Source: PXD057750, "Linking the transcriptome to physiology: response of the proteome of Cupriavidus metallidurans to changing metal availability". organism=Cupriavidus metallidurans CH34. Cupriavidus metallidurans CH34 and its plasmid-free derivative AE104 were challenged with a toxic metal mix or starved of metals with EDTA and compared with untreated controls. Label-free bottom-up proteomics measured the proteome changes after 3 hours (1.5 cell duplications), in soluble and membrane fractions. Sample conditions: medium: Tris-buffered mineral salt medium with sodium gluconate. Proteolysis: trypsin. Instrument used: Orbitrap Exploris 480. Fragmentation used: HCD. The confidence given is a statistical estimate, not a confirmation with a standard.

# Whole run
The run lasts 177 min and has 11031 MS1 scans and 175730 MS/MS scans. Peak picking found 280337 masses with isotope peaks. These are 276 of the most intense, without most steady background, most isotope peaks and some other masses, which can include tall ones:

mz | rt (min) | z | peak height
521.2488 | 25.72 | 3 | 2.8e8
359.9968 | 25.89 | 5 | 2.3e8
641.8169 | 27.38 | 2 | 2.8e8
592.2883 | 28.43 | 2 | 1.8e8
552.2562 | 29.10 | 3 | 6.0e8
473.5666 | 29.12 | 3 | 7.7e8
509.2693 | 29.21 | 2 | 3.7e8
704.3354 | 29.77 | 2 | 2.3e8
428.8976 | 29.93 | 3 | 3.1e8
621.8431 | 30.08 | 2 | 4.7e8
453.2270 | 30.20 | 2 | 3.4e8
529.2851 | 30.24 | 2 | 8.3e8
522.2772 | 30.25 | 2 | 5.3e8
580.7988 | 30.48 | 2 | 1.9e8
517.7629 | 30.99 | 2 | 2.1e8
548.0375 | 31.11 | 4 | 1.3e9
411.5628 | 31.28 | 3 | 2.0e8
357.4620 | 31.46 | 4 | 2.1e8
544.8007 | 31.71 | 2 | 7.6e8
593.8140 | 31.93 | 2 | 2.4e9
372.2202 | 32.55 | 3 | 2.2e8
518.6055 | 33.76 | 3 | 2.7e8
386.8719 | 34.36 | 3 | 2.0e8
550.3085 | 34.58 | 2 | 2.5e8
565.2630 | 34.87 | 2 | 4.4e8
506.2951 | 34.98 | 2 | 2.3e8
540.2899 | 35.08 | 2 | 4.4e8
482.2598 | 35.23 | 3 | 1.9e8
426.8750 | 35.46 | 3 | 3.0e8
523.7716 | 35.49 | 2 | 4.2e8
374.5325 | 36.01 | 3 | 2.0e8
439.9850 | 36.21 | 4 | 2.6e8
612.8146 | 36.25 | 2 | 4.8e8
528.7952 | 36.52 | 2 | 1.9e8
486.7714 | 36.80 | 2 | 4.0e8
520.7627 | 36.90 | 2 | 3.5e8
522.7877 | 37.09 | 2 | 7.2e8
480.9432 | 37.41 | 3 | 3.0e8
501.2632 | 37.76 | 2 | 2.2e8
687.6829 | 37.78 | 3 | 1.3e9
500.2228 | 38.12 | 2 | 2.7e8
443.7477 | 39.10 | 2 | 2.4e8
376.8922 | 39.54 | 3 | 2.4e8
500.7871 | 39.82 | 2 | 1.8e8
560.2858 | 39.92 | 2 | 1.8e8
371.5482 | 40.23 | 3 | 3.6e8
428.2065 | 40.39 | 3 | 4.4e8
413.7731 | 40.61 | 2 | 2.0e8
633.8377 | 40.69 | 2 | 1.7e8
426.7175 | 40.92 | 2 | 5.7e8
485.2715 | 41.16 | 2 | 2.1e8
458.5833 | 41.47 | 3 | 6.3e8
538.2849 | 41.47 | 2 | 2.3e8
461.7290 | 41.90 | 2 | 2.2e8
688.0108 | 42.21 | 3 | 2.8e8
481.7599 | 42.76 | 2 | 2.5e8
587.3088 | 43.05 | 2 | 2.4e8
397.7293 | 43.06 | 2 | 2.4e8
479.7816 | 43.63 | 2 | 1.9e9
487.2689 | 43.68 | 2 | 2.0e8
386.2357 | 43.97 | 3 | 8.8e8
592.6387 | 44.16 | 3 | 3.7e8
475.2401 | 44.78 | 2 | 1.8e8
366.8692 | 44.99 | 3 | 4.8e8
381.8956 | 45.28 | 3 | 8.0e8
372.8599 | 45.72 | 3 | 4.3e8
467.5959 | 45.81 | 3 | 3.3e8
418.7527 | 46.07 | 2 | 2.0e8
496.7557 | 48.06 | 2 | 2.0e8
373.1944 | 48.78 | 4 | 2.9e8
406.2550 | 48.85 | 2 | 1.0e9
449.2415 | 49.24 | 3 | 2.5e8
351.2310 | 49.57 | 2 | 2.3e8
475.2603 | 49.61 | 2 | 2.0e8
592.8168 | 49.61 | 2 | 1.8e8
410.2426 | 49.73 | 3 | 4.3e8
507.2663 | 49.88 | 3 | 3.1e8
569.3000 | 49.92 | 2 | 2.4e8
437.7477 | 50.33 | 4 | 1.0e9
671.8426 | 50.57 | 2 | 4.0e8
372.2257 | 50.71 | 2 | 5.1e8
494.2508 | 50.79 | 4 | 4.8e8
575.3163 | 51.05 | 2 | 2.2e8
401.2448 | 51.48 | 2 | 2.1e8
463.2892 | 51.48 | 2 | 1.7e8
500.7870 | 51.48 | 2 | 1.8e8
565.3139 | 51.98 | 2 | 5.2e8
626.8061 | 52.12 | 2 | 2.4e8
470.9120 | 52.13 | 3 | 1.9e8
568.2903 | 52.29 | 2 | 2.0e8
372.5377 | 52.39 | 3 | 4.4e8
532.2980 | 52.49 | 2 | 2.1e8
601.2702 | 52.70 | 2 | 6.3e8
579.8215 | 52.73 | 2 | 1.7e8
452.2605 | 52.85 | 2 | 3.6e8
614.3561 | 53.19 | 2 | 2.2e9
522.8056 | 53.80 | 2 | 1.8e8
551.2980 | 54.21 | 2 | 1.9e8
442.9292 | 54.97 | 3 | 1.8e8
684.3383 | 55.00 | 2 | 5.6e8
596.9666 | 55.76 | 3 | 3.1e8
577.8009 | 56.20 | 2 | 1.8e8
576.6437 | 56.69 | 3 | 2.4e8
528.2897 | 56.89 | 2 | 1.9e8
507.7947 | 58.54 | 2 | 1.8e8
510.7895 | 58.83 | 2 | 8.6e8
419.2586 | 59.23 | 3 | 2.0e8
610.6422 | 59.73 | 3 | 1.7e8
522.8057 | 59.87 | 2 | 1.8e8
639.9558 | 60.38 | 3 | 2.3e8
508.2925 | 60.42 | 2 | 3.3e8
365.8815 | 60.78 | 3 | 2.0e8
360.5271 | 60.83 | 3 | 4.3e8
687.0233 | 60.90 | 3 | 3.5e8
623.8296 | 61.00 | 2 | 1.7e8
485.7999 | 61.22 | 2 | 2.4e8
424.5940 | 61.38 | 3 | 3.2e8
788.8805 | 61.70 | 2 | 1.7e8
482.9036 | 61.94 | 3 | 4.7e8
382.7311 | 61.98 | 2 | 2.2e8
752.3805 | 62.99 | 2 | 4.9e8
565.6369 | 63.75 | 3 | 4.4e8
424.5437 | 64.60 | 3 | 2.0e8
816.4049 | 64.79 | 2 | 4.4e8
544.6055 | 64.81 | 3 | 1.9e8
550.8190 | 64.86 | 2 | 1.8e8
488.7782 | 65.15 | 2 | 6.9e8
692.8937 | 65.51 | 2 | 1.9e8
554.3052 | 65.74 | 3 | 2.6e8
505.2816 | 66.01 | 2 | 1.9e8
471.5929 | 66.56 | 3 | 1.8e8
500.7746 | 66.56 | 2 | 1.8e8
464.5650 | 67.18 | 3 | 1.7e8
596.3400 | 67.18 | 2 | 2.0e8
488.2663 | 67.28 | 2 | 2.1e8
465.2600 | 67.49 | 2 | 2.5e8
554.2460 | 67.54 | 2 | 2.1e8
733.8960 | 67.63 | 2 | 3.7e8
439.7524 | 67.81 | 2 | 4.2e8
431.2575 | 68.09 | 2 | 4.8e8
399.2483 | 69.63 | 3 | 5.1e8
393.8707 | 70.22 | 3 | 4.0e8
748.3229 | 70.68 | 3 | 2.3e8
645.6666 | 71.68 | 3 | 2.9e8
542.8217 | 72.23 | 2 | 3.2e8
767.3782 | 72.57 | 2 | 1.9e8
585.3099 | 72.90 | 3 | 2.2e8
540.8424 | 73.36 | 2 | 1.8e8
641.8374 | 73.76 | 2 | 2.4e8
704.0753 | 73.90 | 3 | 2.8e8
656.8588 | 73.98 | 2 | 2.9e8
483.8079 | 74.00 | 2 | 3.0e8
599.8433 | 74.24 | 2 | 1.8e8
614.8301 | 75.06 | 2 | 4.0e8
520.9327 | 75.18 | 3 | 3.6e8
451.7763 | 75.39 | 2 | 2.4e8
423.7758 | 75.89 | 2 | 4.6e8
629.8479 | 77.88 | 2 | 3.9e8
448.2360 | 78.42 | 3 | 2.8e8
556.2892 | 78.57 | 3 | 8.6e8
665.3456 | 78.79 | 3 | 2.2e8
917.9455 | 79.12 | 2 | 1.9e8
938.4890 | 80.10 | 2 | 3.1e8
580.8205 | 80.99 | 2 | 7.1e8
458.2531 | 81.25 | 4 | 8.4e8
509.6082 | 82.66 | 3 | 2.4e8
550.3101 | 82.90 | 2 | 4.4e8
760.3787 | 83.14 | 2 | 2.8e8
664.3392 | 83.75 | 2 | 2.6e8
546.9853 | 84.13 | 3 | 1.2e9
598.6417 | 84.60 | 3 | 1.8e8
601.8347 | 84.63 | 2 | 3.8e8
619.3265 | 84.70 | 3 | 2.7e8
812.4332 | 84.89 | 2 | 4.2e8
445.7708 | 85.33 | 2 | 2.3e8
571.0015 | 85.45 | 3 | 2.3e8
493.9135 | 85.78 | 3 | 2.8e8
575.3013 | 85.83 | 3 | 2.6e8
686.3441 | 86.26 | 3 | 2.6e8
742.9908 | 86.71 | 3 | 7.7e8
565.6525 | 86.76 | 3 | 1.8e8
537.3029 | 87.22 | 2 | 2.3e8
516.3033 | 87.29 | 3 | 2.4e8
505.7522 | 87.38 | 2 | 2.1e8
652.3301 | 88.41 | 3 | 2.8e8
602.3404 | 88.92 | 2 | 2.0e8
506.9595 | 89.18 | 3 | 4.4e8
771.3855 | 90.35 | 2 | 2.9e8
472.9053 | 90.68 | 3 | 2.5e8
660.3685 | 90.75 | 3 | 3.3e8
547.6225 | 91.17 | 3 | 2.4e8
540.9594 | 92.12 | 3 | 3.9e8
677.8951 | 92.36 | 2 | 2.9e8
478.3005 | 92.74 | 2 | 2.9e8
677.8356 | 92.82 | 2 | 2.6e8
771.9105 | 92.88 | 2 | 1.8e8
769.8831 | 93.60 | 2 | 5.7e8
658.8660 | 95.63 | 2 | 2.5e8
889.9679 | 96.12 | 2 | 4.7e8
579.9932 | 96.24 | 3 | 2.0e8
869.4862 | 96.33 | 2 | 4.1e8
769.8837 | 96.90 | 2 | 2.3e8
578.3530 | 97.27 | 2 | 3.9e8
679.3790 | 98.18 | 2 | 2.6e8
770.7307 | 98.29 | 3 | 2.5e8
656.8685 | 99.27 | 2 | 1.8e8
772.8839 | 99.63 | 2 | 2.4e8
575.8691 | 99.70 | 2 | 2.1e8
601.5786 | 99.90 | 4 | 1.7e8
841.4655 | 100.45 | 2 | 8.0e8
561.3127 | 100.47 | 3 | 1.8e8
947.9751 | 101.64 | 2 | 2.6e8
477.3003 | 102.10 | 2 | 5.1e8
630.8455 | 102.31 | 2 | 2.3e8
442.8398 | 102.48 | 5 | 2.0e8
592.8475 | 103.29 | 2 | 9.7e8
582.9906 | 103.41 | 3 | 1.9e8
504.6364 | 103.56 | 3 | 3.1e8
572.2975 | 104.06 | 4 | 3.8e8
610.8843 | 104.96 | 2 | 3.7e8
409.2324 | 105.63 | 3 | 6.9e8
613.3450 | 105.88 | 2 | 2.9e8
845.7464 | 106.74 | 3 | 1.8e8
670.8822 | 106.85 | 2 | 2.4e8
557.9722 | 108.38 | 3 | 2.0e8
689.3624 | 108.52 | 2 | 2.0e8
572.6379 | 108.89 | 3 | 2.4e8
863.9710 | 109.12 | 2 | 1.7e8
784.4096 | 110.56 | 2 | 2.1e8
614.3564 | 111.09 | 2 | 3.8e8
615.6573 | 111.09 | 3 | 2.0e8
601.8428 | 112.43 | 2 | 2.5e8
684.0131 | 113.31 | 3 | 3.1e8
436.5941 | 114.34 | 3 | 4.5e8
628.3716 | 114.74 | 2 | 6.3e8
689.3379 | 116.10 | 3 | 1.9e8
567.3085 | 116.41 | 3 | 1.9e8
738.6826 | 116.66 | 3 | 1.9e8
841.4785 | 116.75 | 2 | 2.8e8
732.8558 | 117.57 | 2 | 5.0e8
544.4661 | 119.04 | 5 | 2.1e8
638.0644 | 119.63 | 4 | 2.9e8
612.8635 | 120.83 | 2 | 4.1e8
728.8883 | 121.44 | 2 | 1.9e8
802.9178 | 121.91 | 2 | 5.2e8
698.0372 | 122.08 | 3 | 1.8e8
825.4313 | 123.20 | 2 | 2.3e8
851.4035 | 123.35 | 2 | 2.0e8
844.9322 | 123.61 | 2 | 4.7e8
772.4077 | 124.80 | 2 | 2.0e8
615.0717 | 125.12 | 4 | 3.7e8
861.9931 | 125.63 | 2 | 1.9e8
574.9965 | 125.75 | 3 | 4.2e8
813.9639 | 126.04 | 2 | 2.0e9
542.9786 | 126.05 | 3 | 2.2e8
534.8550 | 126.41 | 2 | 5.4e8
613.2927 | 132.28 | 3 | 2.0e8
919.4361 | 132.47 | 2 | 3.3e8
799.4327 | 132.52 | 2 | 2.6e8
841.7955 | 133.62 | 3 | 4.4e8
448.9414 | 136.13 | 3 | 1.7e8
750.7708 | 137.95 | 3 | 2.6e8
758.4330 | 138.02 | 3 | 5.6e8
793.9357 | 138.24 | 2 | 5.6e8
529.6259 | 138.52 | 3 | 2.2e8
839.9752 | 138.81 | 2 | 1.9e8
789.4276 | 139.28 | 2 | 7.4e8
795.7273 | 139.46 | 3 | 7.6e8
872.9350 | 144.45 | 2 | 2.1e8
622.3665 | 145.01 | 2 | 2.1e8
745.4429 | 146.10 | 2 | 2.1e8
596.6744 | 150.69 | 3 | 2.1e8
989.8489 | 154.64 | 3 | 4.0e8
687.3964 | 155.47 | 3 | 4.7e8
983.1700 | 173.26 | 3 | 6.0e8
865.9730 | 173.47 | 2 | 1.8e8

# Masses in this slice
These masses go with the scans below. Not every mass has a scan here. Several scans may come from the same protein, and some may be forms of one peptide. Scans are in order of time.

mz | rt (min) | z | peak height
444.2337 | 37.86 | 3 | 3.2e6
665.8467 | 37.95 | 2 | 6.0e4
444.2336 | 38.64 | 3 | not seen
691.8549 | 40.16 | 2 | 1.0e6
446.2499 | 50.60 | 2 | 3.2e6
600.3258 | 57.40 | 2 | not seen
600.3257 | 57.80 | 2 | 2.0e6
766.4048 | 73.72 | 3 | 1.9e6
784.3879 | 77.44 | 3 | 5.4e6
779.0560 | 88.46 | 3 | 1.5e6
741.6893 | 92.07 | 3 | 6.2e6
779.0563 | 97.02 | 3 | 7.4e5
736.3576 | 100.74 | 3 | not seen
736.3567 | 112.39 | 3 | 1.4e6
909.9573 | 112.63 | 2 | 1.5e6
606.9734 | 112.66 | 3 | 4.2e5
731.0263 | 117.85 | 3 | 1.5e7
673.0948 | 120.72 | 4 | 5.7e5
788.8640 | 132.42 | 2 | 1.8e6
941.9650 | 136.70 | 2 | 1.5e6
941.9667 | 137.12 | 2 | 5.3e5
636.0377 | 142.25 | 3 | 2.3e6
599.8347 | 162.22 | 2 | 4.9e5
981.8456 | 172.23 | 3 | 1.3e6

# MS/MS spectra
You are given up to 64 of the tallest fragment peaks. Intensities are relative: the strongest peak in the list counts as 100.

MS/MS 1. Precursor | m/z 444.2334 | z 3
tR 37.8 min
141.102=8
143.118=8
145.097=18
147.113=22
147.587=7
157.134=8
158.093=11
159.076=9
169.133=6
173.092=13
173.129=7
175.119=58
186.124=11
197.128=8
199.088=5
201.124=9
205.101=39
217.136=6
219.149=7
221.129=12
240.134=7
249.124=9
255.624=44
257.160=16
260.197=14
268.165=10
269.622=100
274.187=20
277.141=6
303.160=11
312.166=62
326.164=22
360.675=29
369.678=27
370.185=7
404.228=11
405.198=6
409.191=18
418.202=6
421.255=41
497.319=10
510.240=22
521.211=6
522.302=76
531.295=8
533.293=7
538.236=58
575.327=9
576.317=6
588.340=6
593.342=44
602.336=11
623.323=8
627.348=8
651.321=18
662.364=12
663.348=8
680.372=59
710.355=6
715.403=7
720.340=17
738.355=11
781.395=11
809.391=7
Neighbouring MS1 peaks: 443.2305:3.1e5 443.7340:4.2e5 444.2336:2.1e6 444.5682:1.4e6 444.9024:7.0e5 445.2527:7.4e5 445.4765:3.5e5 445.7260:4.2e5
Candidates, best first:
* HRDELSATFVR, 99%
Peaks accounted for: int(AT-CO) 145.097, b2^2+ 147.587, y1-NH3 158.093, int(SA) 159.076, int(AT) 173.092, int(LS-CO) 173.129, y1 175.119, int(LS) 201.124, b3^2+ 205.101, int(TF-CO) 221.129, int(TF) 249.124, y2-NH3 257.160, b4^2+ 269.622, y2 274.187, b2-NH3 277.141, b5^2+ 326.164, b6-H2O^2+ 360.675, b6^2+ 369.678, y3-NH3 404.228, b7^2+ 405.198, b3 409.191, y3 421.255, a4 510.240, b4-NH3 521.211, y4 522.302, b4 538.236, y5-H2O 575.327, y5-NH3 576.317, y5 593.342, a5 623.323, b5 651.321, y6-H2O 662.364, y6-NH3 663.348, y6 680.372, a6 710.355, b6-H2O 720.340, b6 738.355, a7 781.395, b7 809.391

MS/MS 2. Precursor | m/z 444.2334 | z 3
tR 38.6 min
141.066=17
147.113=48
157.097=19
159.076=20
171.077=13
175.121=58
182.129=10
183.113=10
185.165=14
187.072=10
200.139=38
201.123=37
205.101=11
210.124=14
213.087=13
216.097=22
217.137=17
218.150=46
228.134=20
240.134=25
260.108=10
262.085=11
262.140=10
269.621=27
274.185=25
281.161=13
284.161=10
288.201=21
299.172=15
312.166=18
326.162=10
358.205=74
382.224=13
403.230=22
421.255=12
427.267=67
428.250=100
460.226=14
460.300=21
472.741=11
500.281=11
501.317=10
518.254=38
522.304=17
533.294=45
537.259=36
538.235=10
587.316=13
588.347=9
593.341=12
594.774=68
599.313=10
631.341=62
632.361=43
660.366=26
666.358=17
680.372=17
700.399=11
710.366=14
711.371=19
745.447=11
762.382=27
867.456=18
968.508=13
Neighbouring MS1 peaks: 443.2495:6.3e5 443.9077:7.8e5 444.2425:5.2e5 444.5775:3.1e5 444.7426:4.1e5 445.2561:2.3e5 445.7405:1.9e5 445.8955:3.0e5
Same precursor as scan 1. Recurring here: that scan's b4^2+, b5^2+, y1, y2, y3, y4, y5 and y6.
Candidates, best first:
* HRDELSATFVR, 90%
Peaks accounted for: y1 175.121, b3^2+ 205.101, b4^2+ 269.621, y2 274.185, b5^2+ 326.162, y3 421.255, y4 522.304, b4 538.235, y5 593.341, y6 680.372

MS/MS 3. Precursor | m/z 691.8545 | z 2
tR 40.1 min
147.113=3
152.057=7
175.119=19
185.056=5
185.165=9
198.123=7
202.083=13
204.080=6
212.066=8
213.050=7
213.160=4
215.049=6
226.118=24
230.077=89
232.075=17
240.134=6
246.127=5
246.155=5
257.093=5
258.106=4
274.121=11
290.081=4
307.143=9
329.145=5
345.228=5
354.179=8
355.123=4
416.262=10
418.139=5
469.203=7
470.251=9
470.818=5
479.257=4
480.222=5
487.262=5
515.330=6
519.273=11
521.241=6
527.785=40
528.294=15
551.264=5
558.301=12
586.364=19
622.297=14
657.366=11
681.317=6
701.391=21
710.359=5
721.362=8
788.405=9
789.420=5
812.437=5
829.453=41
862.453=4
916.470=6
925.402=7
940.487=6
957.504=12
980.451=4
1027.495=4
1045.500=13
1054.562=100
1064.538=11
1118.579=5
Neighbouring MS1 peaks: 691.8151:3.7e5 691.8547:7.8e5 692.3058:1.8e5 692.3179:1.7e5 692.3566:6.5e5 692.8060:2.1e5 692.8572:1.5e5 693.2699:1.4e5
Candidates, best first:
* DNVPQQDAVAVAR, 99%
Peaks accounted for: y1 175.119, int(PQ-CO) 198.123, a2 202.083, b2-H2O 212.066, b2-NH3 213.050, int(PQ) 226.118, b2 230.077, y2 246.155, b3 329.145, y3 345.228, int(PQQ) 354.179, y4 416.262, int(PQQD) 469.203, y9-H2O^2+ 470.251, y9^2+ 479.257, y5 515.330, y10-NH3^2+ 519.273, y10^2+ 527.785, y6 586.364, y7 701.391, y8 829.453, y9-NH3 940.487, y9 957.504, y10 1054.562
Further peaks fit a co-eluting peptide: LC[Carbamidomethyl]EQMVAAGTM[Oxidation]R [z=2] - b2 274.121, y4 480.222, y5 551.264, y6 622.297, y7 721.362

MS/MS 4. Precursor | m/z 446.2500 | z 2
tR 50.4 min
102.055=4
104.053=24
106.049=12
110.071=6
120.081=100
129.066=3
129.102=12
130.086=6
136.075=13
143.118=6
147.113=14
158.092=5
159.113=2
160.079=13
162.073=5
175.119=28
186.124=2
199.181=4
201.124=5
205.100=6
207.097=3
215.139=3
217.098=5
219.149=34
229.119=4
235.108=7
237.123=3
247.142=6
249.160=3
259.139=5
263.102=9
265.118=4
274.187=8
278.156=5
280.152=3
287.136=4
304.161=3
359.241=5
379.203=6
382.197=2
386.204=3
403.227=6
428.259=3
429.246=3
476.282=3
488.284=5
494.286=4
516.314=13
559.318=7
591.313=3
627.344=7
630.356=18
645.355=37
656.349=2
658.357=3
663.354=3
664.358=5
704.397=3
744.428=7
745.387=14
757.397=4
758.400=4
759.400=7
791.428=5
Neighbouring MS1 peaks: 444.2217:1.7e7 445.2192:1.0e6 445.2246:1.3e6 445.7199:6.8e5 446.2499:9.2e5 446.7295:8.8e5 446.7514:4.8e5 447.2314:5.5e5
Candidates, best first:
* FVEIVER, 99%
Peaks accounted for: immonium E 102.055, immonium F 120.081, y1-NH3 158.092, y1 175.119, int(VE-CO) 201.124, a2 219.149, int(VE) 229.119, b2 247.142, y2-NH3 287.136, y2 304.161, y3-NH3 386.204, y3 403.227, y4 516.314, y5-H2O 627.344, y5 645.355, y6 744.428
Further peaks fit a co-eluting peptide: FDAAEALR [z=2] - b2 263.102, y3 359.241, y4 488.284, y5 559.318, y6 630.356, y7 745.387

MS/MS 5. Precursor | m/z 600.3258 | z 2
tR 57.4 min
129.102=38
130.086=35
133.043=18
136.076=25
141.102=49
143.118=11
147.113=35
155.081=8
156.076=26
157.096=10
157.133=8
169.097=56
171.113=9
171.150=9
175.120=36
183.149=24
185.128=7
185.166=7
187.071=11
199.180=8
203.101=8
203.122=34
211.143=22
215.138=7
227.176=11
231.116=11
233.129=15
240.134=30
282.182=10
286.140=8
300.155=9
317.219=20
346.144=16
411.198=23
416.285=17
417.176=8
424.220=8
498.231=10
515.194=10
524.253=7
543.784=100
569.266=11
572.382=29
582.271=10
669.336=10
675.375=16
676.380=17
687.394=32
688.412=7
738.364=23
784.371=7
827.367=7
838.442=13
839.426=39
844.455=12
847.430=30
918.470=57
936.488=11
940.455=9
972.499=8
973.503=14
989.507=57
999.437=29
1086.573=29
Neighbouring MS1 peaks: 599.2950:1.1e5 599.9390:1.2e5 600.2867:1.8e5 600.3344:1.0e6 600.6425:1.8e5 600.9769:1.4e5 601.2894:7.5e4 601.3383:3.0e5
Candidates, best first:
* IPAAC[Carbamidomethyl]N[Deamidated]GVVGIK, 99%
Peaks accounted for: y1-H2O 129.102, y1-NH3 130.086, immonium C(cam) 133.043, int(PA-CO) 141.102, int(GI-CO) 143.118, y1 147.113, int(GV) 157.096, int(PA) 169.097, int(GI) 171.113, a2 183.149, b2 211.143, int(PAA) 240.134, b3 282.182, y3 317.219, y4 416.285, y8^2+ 424.220, int(PAAC[Carbamidomethyl]N[Deamidated]) 515.194, y11^2+ 543.784, y6 572.382, y7 687.394, b8 784.371, y8 847.430, y9 918.470, b10 940.455, y10 989.507, y11 1086.573

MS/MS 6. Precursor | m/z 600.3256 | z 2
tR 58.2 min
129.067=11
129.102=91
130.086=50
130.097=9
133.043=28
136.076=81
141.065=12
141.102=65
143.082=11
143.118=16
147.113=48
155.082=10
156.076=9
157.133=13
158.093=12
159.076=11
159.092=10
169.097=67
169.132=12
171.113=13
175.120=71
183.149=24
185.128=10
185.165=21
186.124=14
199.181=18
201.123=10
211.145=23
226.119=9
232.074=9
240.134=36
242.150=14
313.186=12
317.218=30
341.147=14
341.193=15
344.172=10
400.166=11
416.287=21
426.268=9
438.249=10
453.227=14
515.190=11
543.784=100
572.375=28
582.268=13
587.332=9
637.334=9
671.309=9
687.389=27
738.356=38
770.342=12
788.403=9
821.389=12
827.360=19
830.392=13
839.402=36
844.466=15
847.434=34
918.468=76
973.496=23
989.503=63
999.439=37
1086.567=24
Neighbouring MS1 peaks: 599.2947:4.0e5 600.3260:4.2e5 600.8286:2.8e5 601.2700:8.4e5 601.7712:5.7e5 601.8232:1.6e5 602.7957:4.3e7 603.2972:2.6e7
The same precursor as scan 5. Shared peaks include that scan's y3, y4, y6, y8, y9, y10, y11 and y11^2+.
Candidates, best first:
* IPAAC[Carbamidomethyl]N[Deamidated]GVVGIK, 99%
Peaks accounted for: y1-H2O 129.102, y1-NH3 130.086, immonium C(cam) 133.043, y1 147.113, a2 183.149, b2 211.145, int(PAA) 240.134, int(GVVG) 313.186, y3 317.218, int(PAAC[Carbamidomethyl]) 400.166, y4 416.287, int(PAAC[Carbamidomethyl]N[Deamidated]) 515.190, y11^2+ 543.784, y6 572.375, y8 847.434, y9 918.468, y10 989.503, y11 1086.567

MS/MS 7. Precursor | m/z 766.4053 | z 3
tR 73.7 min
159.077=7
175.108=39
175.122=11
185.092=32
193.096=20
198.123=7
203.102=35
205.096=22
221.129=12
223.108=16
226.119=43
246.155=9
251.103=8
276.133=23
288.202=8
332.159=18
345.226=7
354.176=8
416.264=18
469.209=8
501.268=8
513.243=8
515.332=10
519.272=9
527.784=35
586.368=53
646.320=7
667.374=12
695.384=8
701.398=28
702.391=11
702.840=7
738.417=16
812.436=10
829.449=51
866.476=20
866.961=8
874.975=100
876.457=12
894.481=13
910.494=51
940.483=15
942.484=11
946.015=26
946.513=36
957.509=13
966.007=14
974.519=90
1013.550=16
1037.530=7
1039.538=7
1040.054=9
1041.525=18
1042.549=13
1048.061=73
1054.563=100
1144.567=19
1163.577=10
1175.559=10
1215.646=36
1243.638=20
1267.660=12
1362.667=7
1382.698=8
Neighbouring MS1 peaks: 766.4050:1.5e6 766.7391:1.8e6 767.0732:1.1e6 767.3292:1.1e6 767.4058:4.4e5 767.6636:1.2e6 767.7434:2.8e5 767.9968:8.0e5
Relative to scan 3, the neutral mass is about 914.50 Da heavier. The peaks in common include that scan's y4, y5, y6, y7, y8, y9, y10 and y10^2+. Moved by the same mass: that scan's b2 to 1144.567 (b11 here), b3 to 1243.638 (b12 here).
Candidates, best first:
* TTFGAAPLRDNVPQQDAVAVAR, 99%
Peaks accounted for: a2 175.108, y1 175.122, b2-H2O 185.092, int(PQ-CO) 198.123, b2 203.102, int(FG) 205.096, int(PQ) 226.119, y2 246.155, int(FGA) 276.133, b3-H2O 332.159, y3 345.226, int(PQQ) 354.176, y4 416.264, y5 515.332, y10-NH3^2+ 519.272, y10^2+ 527.784, y6 586.368, b7 646.320, int(PLRDNV) 695.384, y7 701.398, y8-NH3 812.436, y8 829.449, y16-NH3^2+ 866.476, y16^2+ 874.975, y17^2+ 910.494, y9-NH3 940.483, y18^2+ 946.015, y18^2+ iso1 946.513, y9 957.509, y19-NH3^2+ 966.007, y19^2+ 974.519, y10-NH3 1037.530, y20-NH3^2+ 1039.538, y20^2+ 1048.061, y10 1054.563, b11 1144.567, a12 1215.646, b12 1243.638, y12 1267.660, y13 1382.698

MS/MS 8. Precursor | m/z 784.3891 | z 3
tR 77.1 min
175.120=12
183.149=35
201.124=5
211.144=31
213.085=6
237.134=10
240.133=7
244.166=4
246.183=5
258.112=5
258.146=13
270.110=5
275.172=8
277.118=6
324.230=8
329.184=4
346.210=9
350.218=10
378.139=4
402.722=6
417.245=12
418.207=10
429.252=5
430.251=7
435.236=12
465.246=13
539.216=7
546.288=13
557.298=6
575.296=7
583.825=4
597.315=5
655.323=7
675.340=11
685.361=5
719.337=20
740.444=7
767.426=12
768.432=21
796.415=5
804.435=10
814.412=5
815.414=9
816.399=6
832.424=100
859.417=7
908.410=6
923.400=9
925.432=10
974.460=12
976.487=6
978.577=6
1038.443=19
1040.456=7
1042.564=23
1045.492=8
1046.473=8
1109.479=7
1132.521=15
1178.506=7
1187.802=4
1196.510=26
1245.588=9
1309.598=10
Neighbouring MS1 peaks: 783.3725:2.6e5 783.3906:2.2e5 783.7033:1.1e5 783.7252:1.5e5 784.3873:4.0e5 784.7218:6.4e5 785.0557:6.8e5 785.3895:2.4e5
Candidates, best first:
* KM[Oxidation]LADSGLPIISADTM[Oxidation]EEAAQK, 99%
Peaks accounted for: int(LP-CO) 183.149, int(IS) 201.124, int(LP) 211.144, y2-NH3 258.146, y2 275.172, int(LPI) 324.230, y3-NH3 329.184, y3 346.210, y4 417.245, b9^2+ 465.246, y5 546.288, y6 675.340, b7 719.337, a8 804.435, b8-H2O 814.412, b8 832.424, y8-CH4SO 859.417, y9 1038.443, b10 1042.564, y10 1109.479, y11-CH4SO 1132.521, y11-H2O 1178.506, y11 1196.510, y12 1309.598

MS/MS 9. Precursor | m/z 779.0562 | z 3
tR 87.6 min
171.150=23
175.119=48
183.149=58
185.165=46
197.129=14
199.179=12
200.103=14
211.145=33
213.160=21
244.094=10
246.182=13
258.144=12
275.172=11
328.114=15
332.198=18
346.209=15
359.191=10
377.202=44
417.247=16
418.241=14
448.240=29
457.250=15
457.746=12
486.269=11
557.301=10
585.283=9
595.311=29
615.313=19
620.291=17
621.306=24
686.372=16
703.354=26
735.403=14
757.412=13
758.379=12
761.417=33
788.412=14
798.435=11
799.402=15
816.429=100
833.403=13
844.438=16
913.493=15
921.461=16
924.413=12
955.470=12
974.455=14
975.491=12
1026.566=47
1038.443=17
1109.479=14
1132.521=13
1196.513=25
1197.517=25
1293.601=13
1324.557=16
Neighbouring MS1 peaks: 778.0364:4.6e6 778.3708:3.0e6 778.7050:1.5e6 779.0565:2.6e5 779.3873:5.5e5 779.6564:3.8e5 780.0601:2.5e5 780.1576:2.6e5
Compared with scan 8, the neutral mass is about 16.00 Da lighter. Recurring here: scan 8's y2, y3, y4, y9, y10 and y11. Moved by the same mass, divided by the ion's charge: scan 8's b7 to 703.354, b8 to 816.429, b9^2+ to 457.250, b10 to 1026.566.
Candidates, best first:
* KMLADSGLPIISADTM[Oxidation]EEAAQK, 99%
Peaks accounted for: y2-NH3 258.144, y2 275.172, y3 346.209, y4 417.247, b9-H2O^2+ 448.240, b9^2+ 457.250, b7 703.354, b8-NH3 799.402, b8 816.429, b10 1026.566, y9 1038.443, y10 1109.479, y11-CH4SO 1132.521, y11 1196.513, y11 iso1 1197.517

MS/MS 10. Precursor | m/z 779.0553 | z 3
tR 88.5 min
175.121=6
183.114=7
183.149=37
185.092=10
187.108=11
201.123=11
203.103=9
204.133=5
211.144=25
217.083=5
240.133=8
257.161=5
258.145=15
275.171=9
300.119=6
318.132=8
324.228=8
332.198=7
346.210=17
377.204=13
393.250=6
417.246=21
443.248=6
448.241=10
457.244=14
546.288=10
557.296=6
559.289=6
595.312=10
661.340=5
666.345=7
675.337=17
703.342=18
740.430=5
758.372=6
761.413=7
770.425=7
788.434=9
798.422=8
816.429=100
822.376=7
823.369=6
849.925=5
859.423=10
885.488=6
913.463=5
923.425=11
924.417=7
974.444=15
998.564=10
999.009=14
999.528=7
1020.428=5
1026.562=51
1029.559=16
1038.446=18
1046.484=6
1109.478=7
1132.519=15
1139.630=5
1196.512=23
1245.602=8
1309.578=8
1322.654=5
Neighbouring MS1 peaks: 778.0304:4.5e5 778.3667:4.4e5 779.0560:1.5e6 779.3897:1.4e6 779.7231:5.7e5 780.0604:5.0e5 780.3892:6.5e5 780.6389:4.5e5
Same precursor as scan 9. Shared peaks include scan 9's b9^2+, b10, y2, y3, y4, y9, y10 and y11.
Candidates, best first:
* KMLADSGLPIISADTM[Oxidation]EEAAQK, 99%
Peaks accounted for: int(IS-H2O) 183.114, int(LP-CO) 183.149, int(IS) 201.123, int(LP) 211.144, int(DT) 217.083, y2-H2O 257.161, y2-NH3 258.145, y2 275.171, int(LPI) 324.228, y3 346.210, y4 417.246, b9-H2O^2+ 448.241, b9^2+ 457.244, y5 546.288, b5 559.289, y6 675.337, b7 703.342, y7-CH4SO 758.372, a8 788.434, b8-H2O 798.422, b8 816.429, y7 822.376, a9 885.488, b9 913.463, y8 923.425, y9-CH4SO 974.444, a10 998.564, y9-H2O 1020.428, b10 1026.562, y9 1038.446, y10 1109.478, y11-CH4SO 1132.519, b11 1139.630, y11 1196.512, y12-CH4SO 1245.602, y12 1309.578

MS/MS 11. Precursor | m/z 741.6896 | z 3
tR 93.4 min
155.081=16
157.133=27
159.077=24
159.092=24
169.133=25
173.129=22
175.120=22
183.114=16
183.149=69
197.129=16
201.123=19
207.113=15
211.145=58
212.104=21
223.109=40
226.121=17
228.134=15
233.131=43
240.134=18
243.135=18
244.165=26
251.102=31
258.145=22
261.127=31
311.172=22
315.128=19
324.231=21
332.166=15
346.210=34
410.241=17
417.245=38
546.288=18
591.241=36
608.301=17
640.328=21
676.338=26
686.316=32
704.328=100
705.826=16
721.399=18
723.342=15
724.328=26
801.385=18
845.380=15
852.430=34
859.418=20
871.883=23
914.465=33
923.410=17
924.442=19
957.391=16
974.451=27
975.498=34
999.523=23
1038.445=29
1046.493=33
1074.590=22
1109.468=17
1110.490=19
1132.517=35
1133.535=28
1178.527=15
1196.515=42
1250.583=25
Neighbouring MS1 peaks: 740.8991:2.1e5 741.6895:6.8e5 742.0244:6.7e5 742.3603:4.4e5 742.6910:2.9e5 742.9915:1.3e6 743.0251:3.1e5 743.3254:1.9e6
Against scan 10, this peptide measures about 112.10 Da lighter. Shared peaks include that scan's y3, y4, y5, y8, y9, y10 and y11. Moved by the same mass: that scan's b7 to 591.241 (b6 here), b8 to 704.328 (b7 here), b9 to 801.385 (b8 here), b10 to 914.465 (b9 here).
Candidates, best first:
* M[Oxidation]LADSGLPIISADTM[Oxidation]EEAAQK, 99%
Peaks accounted for: b2-CH4SO 197.129, a2 233.131, y2-NH3 258.145, b2 261.127, int(LPI) 324.231, b3 332.166, y3 346.210, y4 417.245, y5 546.288, b6 591.241, b7-CH4SO 640.328, a7 676.338, b7-H2O 686.316, b7 704.328, b8 801.385, y8-CH4SO 859.418, b9 914.465, y8 923.410, y9 1038.445, y10 1109.468, y11-CH4SO 1132.517, y11 1196.515

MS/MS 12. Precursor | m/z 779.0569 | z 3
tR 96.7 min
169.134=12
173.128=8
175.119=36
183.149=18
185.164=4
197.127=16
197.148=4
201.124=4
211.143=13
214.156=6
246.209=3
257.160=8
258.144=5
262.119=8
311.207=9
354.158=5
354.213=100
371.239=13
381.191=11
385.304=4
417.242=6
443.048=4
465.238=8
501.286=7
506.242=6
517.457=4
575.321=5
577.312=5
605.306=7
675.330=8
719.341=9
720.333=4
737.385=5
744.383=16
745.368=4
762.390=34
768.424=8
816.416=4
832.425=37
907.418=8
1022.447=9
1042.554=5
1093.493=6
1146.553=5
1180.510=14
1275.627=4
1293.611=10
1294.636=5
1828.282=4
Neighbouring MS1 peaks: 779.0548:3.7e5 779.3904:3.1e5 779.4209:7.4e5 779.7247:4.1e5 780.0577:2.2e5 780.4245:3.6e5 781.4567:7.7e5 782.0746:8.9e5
Compared with scan 8, the neutral mass is about 16.00 Da lighter. The peaks in common include that scan's b7, b8, b9^2+, b10, y4 and y6. Moved by the same mass: scan 8's y9 to 1022.447, y10 to 1093.493, y11 to 1180.510, y12 to 1293.611.
Candidates, best first:
* KM[Oxidation]LADSGLPIISADTMEEAAQK, 90%
Peaks accounted for: y2-H2O 257.160, y2-NH3 258.144, y4 417.242, b9^2+ 465.238, y6 675.330, b7 719.341, b8-CH4SO 768.424, b8 832.425, y8 907.418, y9 1022.447, b10 1042.554, y10 1093.493, y11 1180.510, y12 1293.611

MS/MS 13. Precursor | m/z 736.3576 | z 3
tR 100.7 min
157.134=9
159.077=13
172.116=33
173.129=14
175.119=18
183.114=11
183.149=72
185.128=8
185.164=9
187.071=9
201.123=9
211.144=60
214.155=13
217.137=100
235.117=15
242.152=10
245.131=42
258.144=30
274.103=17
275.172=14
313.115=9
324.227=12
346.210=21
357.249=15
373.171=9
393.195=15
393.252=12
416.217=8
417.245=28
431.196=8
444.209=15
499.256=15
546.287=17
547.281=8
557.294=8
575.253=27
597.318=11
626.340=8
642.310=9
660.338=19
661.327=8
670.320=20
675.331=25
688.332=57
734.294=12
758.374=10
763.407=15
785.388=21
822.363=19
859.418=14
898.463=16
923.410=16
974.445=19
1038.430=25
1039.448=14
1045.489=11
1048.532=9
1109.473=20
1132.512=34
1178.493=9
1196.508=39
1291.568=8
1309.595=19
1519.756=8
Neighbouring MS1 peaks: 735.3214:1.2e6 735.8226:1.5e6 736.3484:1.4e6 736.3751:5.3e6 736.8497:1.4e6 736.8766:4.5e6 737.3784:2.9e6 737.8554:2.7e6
Compared with scan 11, the neutral mass is about 16.00 Da lighter. Shared peaks include that scan's y3, y4, y5, y8, y9, y10 and y11. Shifted by that mass: scan 11's b2 to 245.131, b6 to 575.253, b7 to 688.332, b8 to 785.388, b9 to 898.463.
Candidates, best first:
* MLADSGLPIISADTM[Oxidation]EEAAQK, 99%
Peaks accounted for: int(LA-CO) 157.134, int(SA) 159.077, int(IS-CO) 173.129, int(IS-H2O) 183.114, int(LP-CO) 183.149, int(LA) 185.128, int(AD) 187.071, int(IS) 201.123, int(LP) 211.144, a2 217.137, b2 245.131, y2-NH3 258.144, int(ADS) 274.103, y2 275.172, int(LPI) 324.227, y3 346.210, int(DSGL) 373.171, y4 417.245, b4 431.196, y5 546.287, b6 575.253, a7 660.338, b7-H2O 670.320, y6 675.331, b7 688.332, b8 785.388, y7 822.363, y8-CH4SO 859.418, b9 898.463, y8 923.410, y9-CH4SO 974.445, y9 1038.430, y10 1109.473, y11-CH4SO 1132.512, y11-H2O 1178.493, y11 1196.508, y12-H2O 1291.568, y12 1309.595, y14 1519.756

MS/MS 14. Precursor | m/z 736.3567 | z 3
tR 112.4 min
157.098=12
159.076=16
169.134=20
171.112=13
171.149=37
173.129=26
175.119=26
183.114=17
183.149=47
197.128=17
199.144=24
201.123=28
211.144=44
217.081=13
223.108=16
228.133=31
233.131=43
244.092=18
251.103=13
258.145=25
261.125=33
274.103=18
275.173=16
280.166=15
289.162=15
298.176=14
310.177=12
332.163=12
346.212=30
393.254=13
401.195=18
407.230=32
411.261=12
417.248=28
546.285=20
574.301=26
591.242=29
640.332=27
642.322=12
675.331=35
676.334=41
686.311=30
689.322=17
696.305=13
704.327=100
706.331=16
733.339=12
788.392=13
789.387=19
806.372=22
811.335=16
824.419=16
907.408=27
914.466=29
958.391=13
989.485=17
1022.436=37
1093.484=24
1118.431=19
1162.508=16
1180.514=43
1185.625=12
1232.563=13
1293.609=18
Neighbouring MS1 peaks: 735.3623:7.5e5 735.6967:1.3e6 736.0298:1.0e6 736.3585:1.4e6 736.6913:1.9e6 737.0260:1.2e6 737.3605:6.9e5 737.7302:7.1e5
The same precursor as scan 13, but 12 min later. A modification may sit on another residue here, which would move the fragments between the two sites. Shared peaks include that scan's y2, y3, y4, y5 and y6.
Candidates, best first:
* M[Oxidation]LADSGLPIISADTMEEAAQK, 99%
Peaks accounted for: int(SA) 159.076, int(GL) 171.112, int(IS-CO) 173.129, int(IS-H2O) 183.114, int(LP-CO) 183.149, b2-CH4SO 197.128, int(IS) 201.123, int(LP) 211.144, int(DT) 217.081, a2 233.131, y2-NH3 258.145, b2 261.125, int(ADS) 274.103, y2 275.173, b3 332.163, y3 346.212, int(PIIS) 411.261, y4 417.248, y5 546.285, b6 591.242, b7-CH4SO 640.332, y6 675.331, a7 676.334, b7-H2O 686.311, b7 704.327, y7 806.372, y8 907.408, b9 914.466, y9 1022.436, y10 1093.484, y11-H2O 1162.508, y11 1180.514, b12 1185.625, y12 1293.609

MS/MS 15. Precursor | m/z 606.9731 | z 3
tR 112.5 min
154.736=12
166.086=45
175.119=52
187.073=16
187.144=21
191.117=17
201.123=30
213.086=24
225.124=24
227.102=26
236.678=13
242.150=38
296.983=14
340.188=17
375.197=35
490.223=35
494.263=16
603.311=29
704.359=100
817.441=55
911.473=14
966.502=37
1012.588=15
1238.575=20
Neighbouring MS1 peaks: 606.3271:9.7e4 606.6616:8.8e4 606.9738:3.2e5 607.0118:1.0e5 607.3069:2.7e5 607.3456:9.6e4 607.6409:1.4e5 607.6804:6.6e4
Candidates, best first:
* LQPELNC[Carbamidomethyl]FITIDAER, 99%
Peaks accounted for: y1 175.119, int(DA) 187.073, b2-NH3 225.124, int(PE) 227.102, b2 242.150, int(PEL) 340.188, y3 375.197, y4 490.223, y5 603.311, y6 704.359, y7 817.441, y10 1238.575

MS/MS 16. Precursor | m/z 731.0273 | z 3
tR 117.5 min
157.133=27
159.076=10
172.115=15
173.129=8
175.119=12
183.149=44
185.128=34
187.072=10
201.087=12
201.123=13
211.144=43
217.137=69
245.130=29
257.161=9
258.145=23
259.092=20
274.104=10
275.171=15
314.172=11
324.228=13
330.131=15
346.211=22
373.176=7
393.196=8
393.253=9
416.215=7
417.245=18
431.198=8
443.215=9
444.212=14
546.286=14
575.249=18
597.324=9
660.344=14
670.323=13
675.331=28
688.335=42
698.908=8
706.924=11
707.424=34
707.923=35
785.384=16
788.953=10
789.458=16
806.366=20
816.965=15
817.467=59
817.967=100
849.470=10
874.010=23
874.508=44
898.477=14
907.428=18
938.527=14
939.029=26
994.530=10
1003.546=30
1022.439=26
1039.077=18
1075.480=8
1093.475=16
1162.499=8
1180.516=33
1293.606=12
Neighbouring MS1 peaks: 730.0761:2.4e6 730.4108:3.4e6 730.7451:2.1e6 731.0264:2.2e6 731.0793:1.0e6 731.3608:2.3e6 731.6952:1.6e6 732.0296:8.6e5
Against scan 14, the neutral mass is about 15.99 Da lighter. The peaks in common include scan 14's y5, y6, y7, y8, y9, y10, y11 and y12. Moved by the same mass: that scan's b2 to 245.130, b6 to 575.249, b7 to 688.335, b9 to 898.477.
Candidates, best first:
* MLADSGLPIISADTMEEAAQK, 99%
Peaks accounted for: a2 217.137, b2 245.130, y2-H2O 257.161, y2-NH3 258.145, int(ADS) 274.104, y2 275.171, int(LPI) 324.228, int(EEA) 330.131, y3 346.211, y4 417.245, b4 431.198, y5 546.286, b6 575.249, int(PIISAD) 597.324, b7-H2O 670.323, y6 675.331, b7 688.335, b8 785.384, y7 806.366, b9 898.477, y8 907.428, y9 1022.439, y10-H2O 1075.480, y10 1093.475, y11-H2O 1162.499, y11 1180.516, y12 1293.606

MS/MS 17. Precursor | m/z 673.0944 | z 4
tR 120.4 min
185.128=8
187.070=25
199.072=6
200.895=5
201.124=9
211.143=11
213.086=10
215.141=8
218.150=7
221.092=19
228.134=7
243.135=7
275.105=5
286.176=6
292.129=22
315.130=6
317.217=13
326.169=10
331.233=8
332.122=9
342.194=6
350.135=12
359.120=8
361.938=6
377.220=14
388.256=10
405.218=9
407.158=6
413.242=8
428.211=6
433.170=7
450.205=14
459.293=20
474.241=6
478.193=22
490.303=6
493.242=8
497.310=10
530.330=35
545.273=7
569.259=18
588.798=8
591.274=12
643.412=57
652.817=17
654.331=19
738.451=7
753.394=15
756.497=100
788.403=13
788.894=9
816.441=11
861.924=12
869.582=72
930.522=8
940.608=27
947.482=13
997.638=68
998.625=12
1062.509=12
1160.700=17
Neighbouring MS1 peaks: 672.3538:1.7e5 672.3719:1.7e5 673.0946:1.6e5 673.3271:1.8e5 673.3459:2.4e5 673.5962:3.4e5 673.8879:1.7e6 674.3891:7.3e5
Candidates, best first:
* TALPIDQDLFGTIEIDGHVHENVR, 90%
Peaks accounted for: b3 286.176, y8^2+ 474.241, y11^2+ 652.817, y5 654.331, y6 753.394, y14^2+ 788.403, y15^2+ 861.924, y8 947.482, y9 1062.509
Further peaks fit a co-eluting peptide: GEYGAIILAAAGLK [z=2] - b2 187.070, y3 317.217, b3 350.135, y4 388.256, b4 407.158, y5 459.293, b5 478.193, y6 530.330, b6 591.274, y7 643.412, y8 756.497, y9 869.582, y11 997.638, y12 1160.700

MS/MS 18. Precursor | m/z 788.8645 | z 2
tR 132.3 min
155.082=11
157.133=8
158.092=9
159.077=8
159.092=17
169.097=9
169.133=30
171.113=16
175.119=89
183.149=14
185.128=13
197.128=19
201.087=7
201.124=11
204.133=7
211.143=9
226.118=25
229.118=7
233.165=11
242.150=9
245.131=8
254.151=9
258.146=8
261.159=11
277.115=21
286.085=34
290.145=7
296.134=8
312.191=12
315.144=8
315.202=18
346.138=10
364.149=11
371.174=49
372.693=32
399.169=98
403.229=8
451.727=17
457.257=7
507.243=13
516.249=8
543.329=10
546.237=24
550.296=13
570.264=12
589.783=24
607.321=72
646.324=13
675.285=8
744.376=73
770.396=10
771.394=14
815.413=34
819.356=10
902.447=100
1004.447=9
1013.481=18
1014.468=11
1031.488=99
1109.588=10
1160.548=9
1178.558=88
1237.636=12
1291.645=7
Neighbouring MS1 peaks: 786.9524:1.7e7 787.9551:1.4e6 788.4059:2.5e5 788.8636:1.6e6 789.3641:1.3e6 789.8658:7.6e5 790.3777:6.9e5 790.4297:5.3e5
Candidates, best first:
* C[Pyro-carbamidomethyl]AALFESAHGFLDR, 70%
Peaks accounted for: int(AL-CO) 157.133, y1-NH3 158.092, int(SA) 159.077, y1 175.119, int(AL) 185.128, int(LD-CO) 201.124, int(LD) 229.118, int(LF-CO) 233.165, int(LF) 261.159, int(FE) 277.115, b3 286.085, y2 290.145, int(SAH) 296.134, int(FES-H2O) 346.138, int(FES) 364.149, a4 371.174, b4 399.169, y3 403.229, y8^2+ 451.727, y9-H2O^2+ 507.243, y9^2+ 516.249, b5 546.237, y4 550.296, y10^2+ 589.783, y5 607.321, y11^2+ 646.324, b6 675.285, y6 744.376, y7 815.413, y8 902.447, y9-H2O 1013.481, y9-NH3 1014.468, y9 1031.488, y10-H2O 1160.548, y10 1178.558, y11 1291.645

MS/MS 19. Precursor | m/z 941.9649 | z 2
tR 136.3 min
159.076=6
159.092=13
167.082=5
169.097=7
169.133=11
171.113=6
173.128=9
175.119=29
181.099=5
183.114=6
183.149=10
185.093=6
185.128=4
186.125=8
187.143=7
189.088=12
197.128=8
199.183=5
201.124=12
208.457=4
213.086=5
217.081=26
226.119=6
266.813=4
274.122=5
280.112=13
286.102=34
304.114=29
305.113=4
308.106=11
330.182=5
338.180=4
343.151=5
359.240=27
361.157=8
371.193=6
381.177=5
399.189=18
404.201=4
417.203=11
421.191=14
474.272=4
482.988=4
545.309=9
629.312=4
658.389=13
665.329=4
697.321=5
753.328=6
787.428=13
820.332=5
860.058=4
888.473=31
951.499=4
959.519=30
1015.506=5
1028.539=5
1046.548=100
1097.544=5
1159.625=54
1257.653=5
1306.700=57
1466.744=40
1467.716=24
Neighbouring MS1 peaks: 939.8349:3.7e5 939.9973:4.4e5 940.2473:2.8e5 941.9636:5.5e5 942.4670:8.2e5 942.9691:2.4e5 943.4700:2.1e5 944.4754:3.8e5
Candidates, best first:
* SESLC[Carbamidomethyl]FLSATELADAIR, 99%
Peaks accounted for: int(SA) 159.076, int(SL-CO) 173.128, y1 175.119, int(SL-H2O) 183.114, int(LA) 185.128, a2 189.088, int(SL) 201.124, b2 217.081, int(LC[Carbamidomethyl]) 274.122, int(C[Carbamidomethyl]F-CO) 280.112, b3-H2O 286.102, b3 304.114, int(C[Carbamidomethyl]F) 308.106, y3 359.240, int(SLC[Carbamidomethyl]) 361.157, int(LADA) 371.193, b4-H2O 399.189, b4 417.203, int(LC[Carbamidomethyl]F) 421.191, y4 474.272, y5 545.309, y6 658.389, y7 787.428, y8 888.473, y9 959.519, y10-H2O 1028.539, y10 1046.548, y11 1159.625, y12 1306.700, y13 1466.744

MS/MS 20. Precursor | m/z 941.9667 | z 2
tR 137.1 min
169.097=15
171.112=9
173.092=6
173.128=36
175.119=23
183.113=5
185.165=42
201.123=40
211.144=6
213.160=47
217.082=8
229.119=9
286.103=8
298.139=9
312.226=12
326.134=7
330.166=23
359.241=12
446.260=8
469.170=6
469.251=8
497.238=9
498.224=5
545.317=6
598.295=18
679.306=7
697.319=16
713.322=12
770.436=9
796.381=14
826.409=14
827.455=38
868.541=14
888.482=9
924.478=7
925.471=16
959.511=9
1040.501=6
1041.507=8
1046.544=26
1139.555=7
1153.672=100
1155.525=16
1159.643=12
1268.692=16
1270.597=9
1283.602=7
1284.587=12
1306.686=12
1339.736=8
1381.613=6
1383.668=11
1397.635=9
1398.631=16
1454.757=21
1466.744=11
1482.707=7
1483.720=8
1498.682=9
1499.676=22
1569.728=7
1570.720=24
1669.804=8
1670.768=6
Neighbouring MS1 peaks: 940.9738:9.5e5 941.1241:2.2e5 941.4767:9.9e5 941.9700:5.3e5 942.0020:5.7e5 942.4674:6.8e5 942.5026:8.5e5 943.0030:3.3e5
Same precursor as scan 19. Shared peaks include scan 19's y1, y3, y8, y9, y10, y11, y12 and y13.
Candidates, best first:
* SESLC[Carbamidomethyl]FLSATELADAIR, 90%
Peaks accounted for: y1 175.119, b2 217.082, b3-H2O 286.103, y3 359.241, y8 888.482, y9 959.511, y10 1046.544, y11 1159.643, y12 1306.686, y13 1466.744
Further peaks fit a co-eluting peptide: TVEVDADPSTPLLWALR [z=2] - b2 201.123, b3 330.166, y4 545.317, y7 868.541, y10 1153.672, y11 1268.692, y12 1339.736, y13 1454.757

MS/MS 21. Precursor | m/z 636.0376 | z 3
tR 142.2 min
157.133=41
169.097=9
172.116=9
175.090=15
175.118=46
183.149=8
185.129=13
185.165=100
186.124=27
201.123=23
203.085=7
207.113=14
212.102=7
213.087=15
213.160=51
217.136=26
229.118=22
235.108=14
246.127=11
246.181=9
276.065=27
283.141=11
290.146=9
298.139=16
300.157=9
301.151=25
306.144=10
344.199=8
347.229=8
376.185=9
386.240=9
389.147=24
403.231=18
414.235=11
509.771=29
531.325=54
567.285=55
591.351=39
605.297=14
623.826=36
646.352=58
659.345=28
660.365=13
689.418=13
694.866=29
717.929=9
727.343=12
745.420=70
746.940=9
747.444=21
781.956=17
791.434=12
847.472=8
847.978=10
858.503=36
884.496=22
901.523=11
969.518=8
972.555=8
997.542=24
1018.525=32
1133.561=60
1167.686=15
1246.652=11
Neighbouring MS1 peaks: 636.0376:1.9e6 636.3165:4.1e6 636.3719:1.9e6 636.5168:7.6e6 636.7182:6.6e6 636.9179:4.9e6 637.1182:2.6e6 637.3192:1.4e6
Candidates, best first:
* LVMAGGPLGLLHGVPFTVK, 99%
Peaks accounted for: a2 185.165, int(GGP) 212.102, b2 213.160, y2 246.181, int(AGGP) 283.141, b3 344.199, y3 347.229, y5 591.351, y13^2+ 689.418, y14^2+ 717.929, y7 747.444, y16^2+ 781.956, y17^2+ 847.472, y17^2+ iso1 847.978, y8 884.496, y11 1167.686

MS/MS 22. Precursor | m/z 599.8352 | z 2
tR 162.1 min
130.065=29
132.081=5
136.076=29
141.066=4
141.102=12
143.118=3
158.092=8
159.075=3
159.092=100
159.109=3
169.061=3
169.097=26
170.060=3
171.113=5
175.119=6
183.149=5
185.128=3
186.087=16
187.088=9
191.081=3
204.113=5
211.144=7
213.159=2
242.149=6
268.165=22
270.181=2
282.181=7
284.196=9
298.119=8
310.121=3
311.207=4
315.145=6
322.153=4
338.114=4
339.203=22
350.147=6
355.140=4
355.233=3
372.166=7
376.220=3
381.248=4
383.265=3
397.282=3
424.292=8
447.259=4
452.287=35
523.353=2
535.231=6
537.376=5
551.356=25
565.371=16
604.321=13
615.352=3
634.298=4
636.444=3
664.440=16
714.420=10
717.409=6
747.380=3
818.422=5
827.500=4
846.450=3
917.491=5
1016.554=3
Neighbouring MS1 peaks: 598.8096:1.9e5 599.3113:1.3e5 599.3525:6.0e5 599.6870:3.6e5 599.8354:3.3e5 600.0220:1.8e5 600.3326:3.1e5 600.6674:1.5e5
Candidates, best first: no peptide assigned

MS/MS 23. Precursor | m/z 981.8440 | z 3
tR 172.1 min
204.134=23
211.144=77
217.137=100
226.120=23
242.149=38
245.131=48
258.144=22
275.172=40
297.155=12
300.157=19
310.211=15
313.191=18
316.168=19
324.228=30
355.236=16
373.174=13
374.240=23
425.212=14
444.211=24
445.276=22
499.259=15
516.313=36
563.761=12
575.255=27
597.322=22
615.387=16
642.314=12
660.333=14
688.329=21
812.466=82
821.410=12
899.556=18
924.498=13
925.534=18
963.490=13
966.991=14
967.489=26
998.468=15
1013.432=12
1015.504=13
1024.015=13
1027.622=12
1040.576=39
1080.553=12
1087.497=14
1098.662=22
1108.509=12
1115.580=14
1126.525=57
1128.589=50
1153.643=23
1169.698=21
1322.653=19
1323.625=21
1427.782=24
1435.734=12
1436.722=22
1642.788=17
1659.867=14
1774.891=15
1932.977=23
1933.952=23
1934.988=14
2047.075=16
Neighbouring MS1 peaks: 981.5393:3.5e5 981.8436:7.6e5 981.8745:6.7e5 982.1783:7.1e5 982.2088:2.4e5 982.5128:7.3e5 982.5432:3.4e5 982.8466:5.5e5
Against scan 16, the neutral mass is about 752.45 Da heavier. Recurring here: scan 16's b2, b6 and b7. Moved by the same mass: that scan's y2 to 1027.622 (y10 here), y3 to 1098.662 (y11 here), y4 to 1169.698 (y12 here), y6 to 1427.782 (y14 here), y8 to 1659.867 (y16 here).
Candidates, best first:
* MLADSGLPIISADTMEEAAQK[Carbamidomethyl]VVAAVAGK, 75%
Peaks accounted for: y2 204.134, int(LP) 211.144, a2 217.137, int(VAA) 242.149, b2 245.131, y3-NH3 258.144, y3 275.172, int(LAD) 300.157, b3 316.168, int(LPI) 324.228, int(DSGL) 373.174, y4 374.240, y5 445.276, y6 516.313, b6 575.255, int(PIISAD) 597.322, y7 615.387, a7 660.333, b7 688.329, y9 899.556, y19^2+ 966.991, y19^2+ iso1 967.489, y10 1027.622, y11 1098.662, y22^2+ 1128.589, y12 1169.698, y14 1427.782, y16 1659.867, y17 1774.891, y19 1932.977

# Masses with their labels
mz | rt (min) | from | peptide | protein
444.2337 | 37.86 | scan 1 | HRDELSATFVR | gatA
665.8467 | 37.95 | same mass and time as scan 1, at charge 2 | HRDELSATFVR | gatA
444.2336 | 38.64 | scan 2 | HRDELSATFVR | gatA
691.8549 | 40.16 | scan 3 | DNVPQQDAVAVAR | gatA
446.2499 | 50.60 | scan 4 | FVEIVER | gatA
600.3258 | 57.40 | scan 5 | IPAAC[Carbamidomethyl]N[Deamidated]GVVGIK | gatA
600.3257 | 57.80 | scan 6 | IPAAC[Carbamidomethyl]N[Deamidated]GVVGIK | gatA
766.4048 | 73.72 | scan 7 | TTFGAAPLRDNVPQQDAVAVAR | gatA
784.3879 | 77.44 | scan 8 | KM[Oxidation]LADSGLPIISADTM[Oxidation]EEAAQK | sucC
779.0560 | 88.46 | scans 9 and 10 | KMLADSGLPIISADTM[Oxidation]EEAAQK | sucC
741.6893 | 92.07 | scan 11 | M[Oxidation]LADSGLPIISADTM[Oxidation]EEAAQK | sucC
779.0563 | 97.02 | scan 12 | KM[Oxidation]LADSGLPIISADTMEEAAQK | sucC
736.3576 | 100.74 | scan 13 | MLADSGLPIISADTM[Oxidation]EEAAQK | sucC
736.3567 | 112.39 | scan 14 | M[Oxidation]LADSGLPIISADTMEEAAQK | sucC
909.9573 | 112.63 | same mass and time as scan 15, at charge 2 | LQPELNC[Carbamidomethyl]FITIDAER | gatA
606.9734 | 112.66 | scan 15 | LQPELNC[Carbamidomethyl]FITIDAER | gatA
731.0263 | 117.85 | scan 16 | MLADSGLPIISADTMEEAAQK | sucC
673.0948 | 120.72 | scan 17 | TALPIDQDLFGTIEIDGHVHENVR | gatA
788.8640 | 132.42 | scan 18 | C[Pyro-carbamidomethyl]AALFESAHGFLDR (uncertain) | gatA, if the peptide is right
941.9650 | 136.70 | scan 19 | SESLC[Carbamidomethyl]FLSATELADAIR | gatA
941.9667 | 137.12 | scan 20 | SESLC[Carbamidomethyl]FLSATELADAIR | gatA
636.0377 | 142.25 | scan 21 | LVMAGGPLGLLHGVPFTVK | gatA
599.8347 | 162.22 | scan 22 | not assigned | -
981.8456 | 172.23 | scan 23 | MLADSGLPIISADTMEEAAQK[Carbamidomethyl]VVAAVAGK (uncertain) | sucC, if the peptide is right

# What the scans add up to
- Scans 1, 2, 3, 4, 5, 6, 7, 15, 17, 19, 20 and 21: 9 peptides of Asp-tRNA Asn / Glu-tRNA Gln amidotransferase A subunit or related amidase (gatA, Q1LMH7). These scans cover residues 2-18, 38-52, 63-81, 91-112, 183-194, 325-342 and 387-410 of its 475 residues. Scan 18 may belong here too.
- Scans 8, 9, 10, 11, 12, 13, 14 and 16: 2 peptides of Succinate--CoA ligase [ADP-forming] subunit beta (sucC, Q1LR71). These scans cover residues 359-380 of its 388 residues. Scan 23 may belong here too.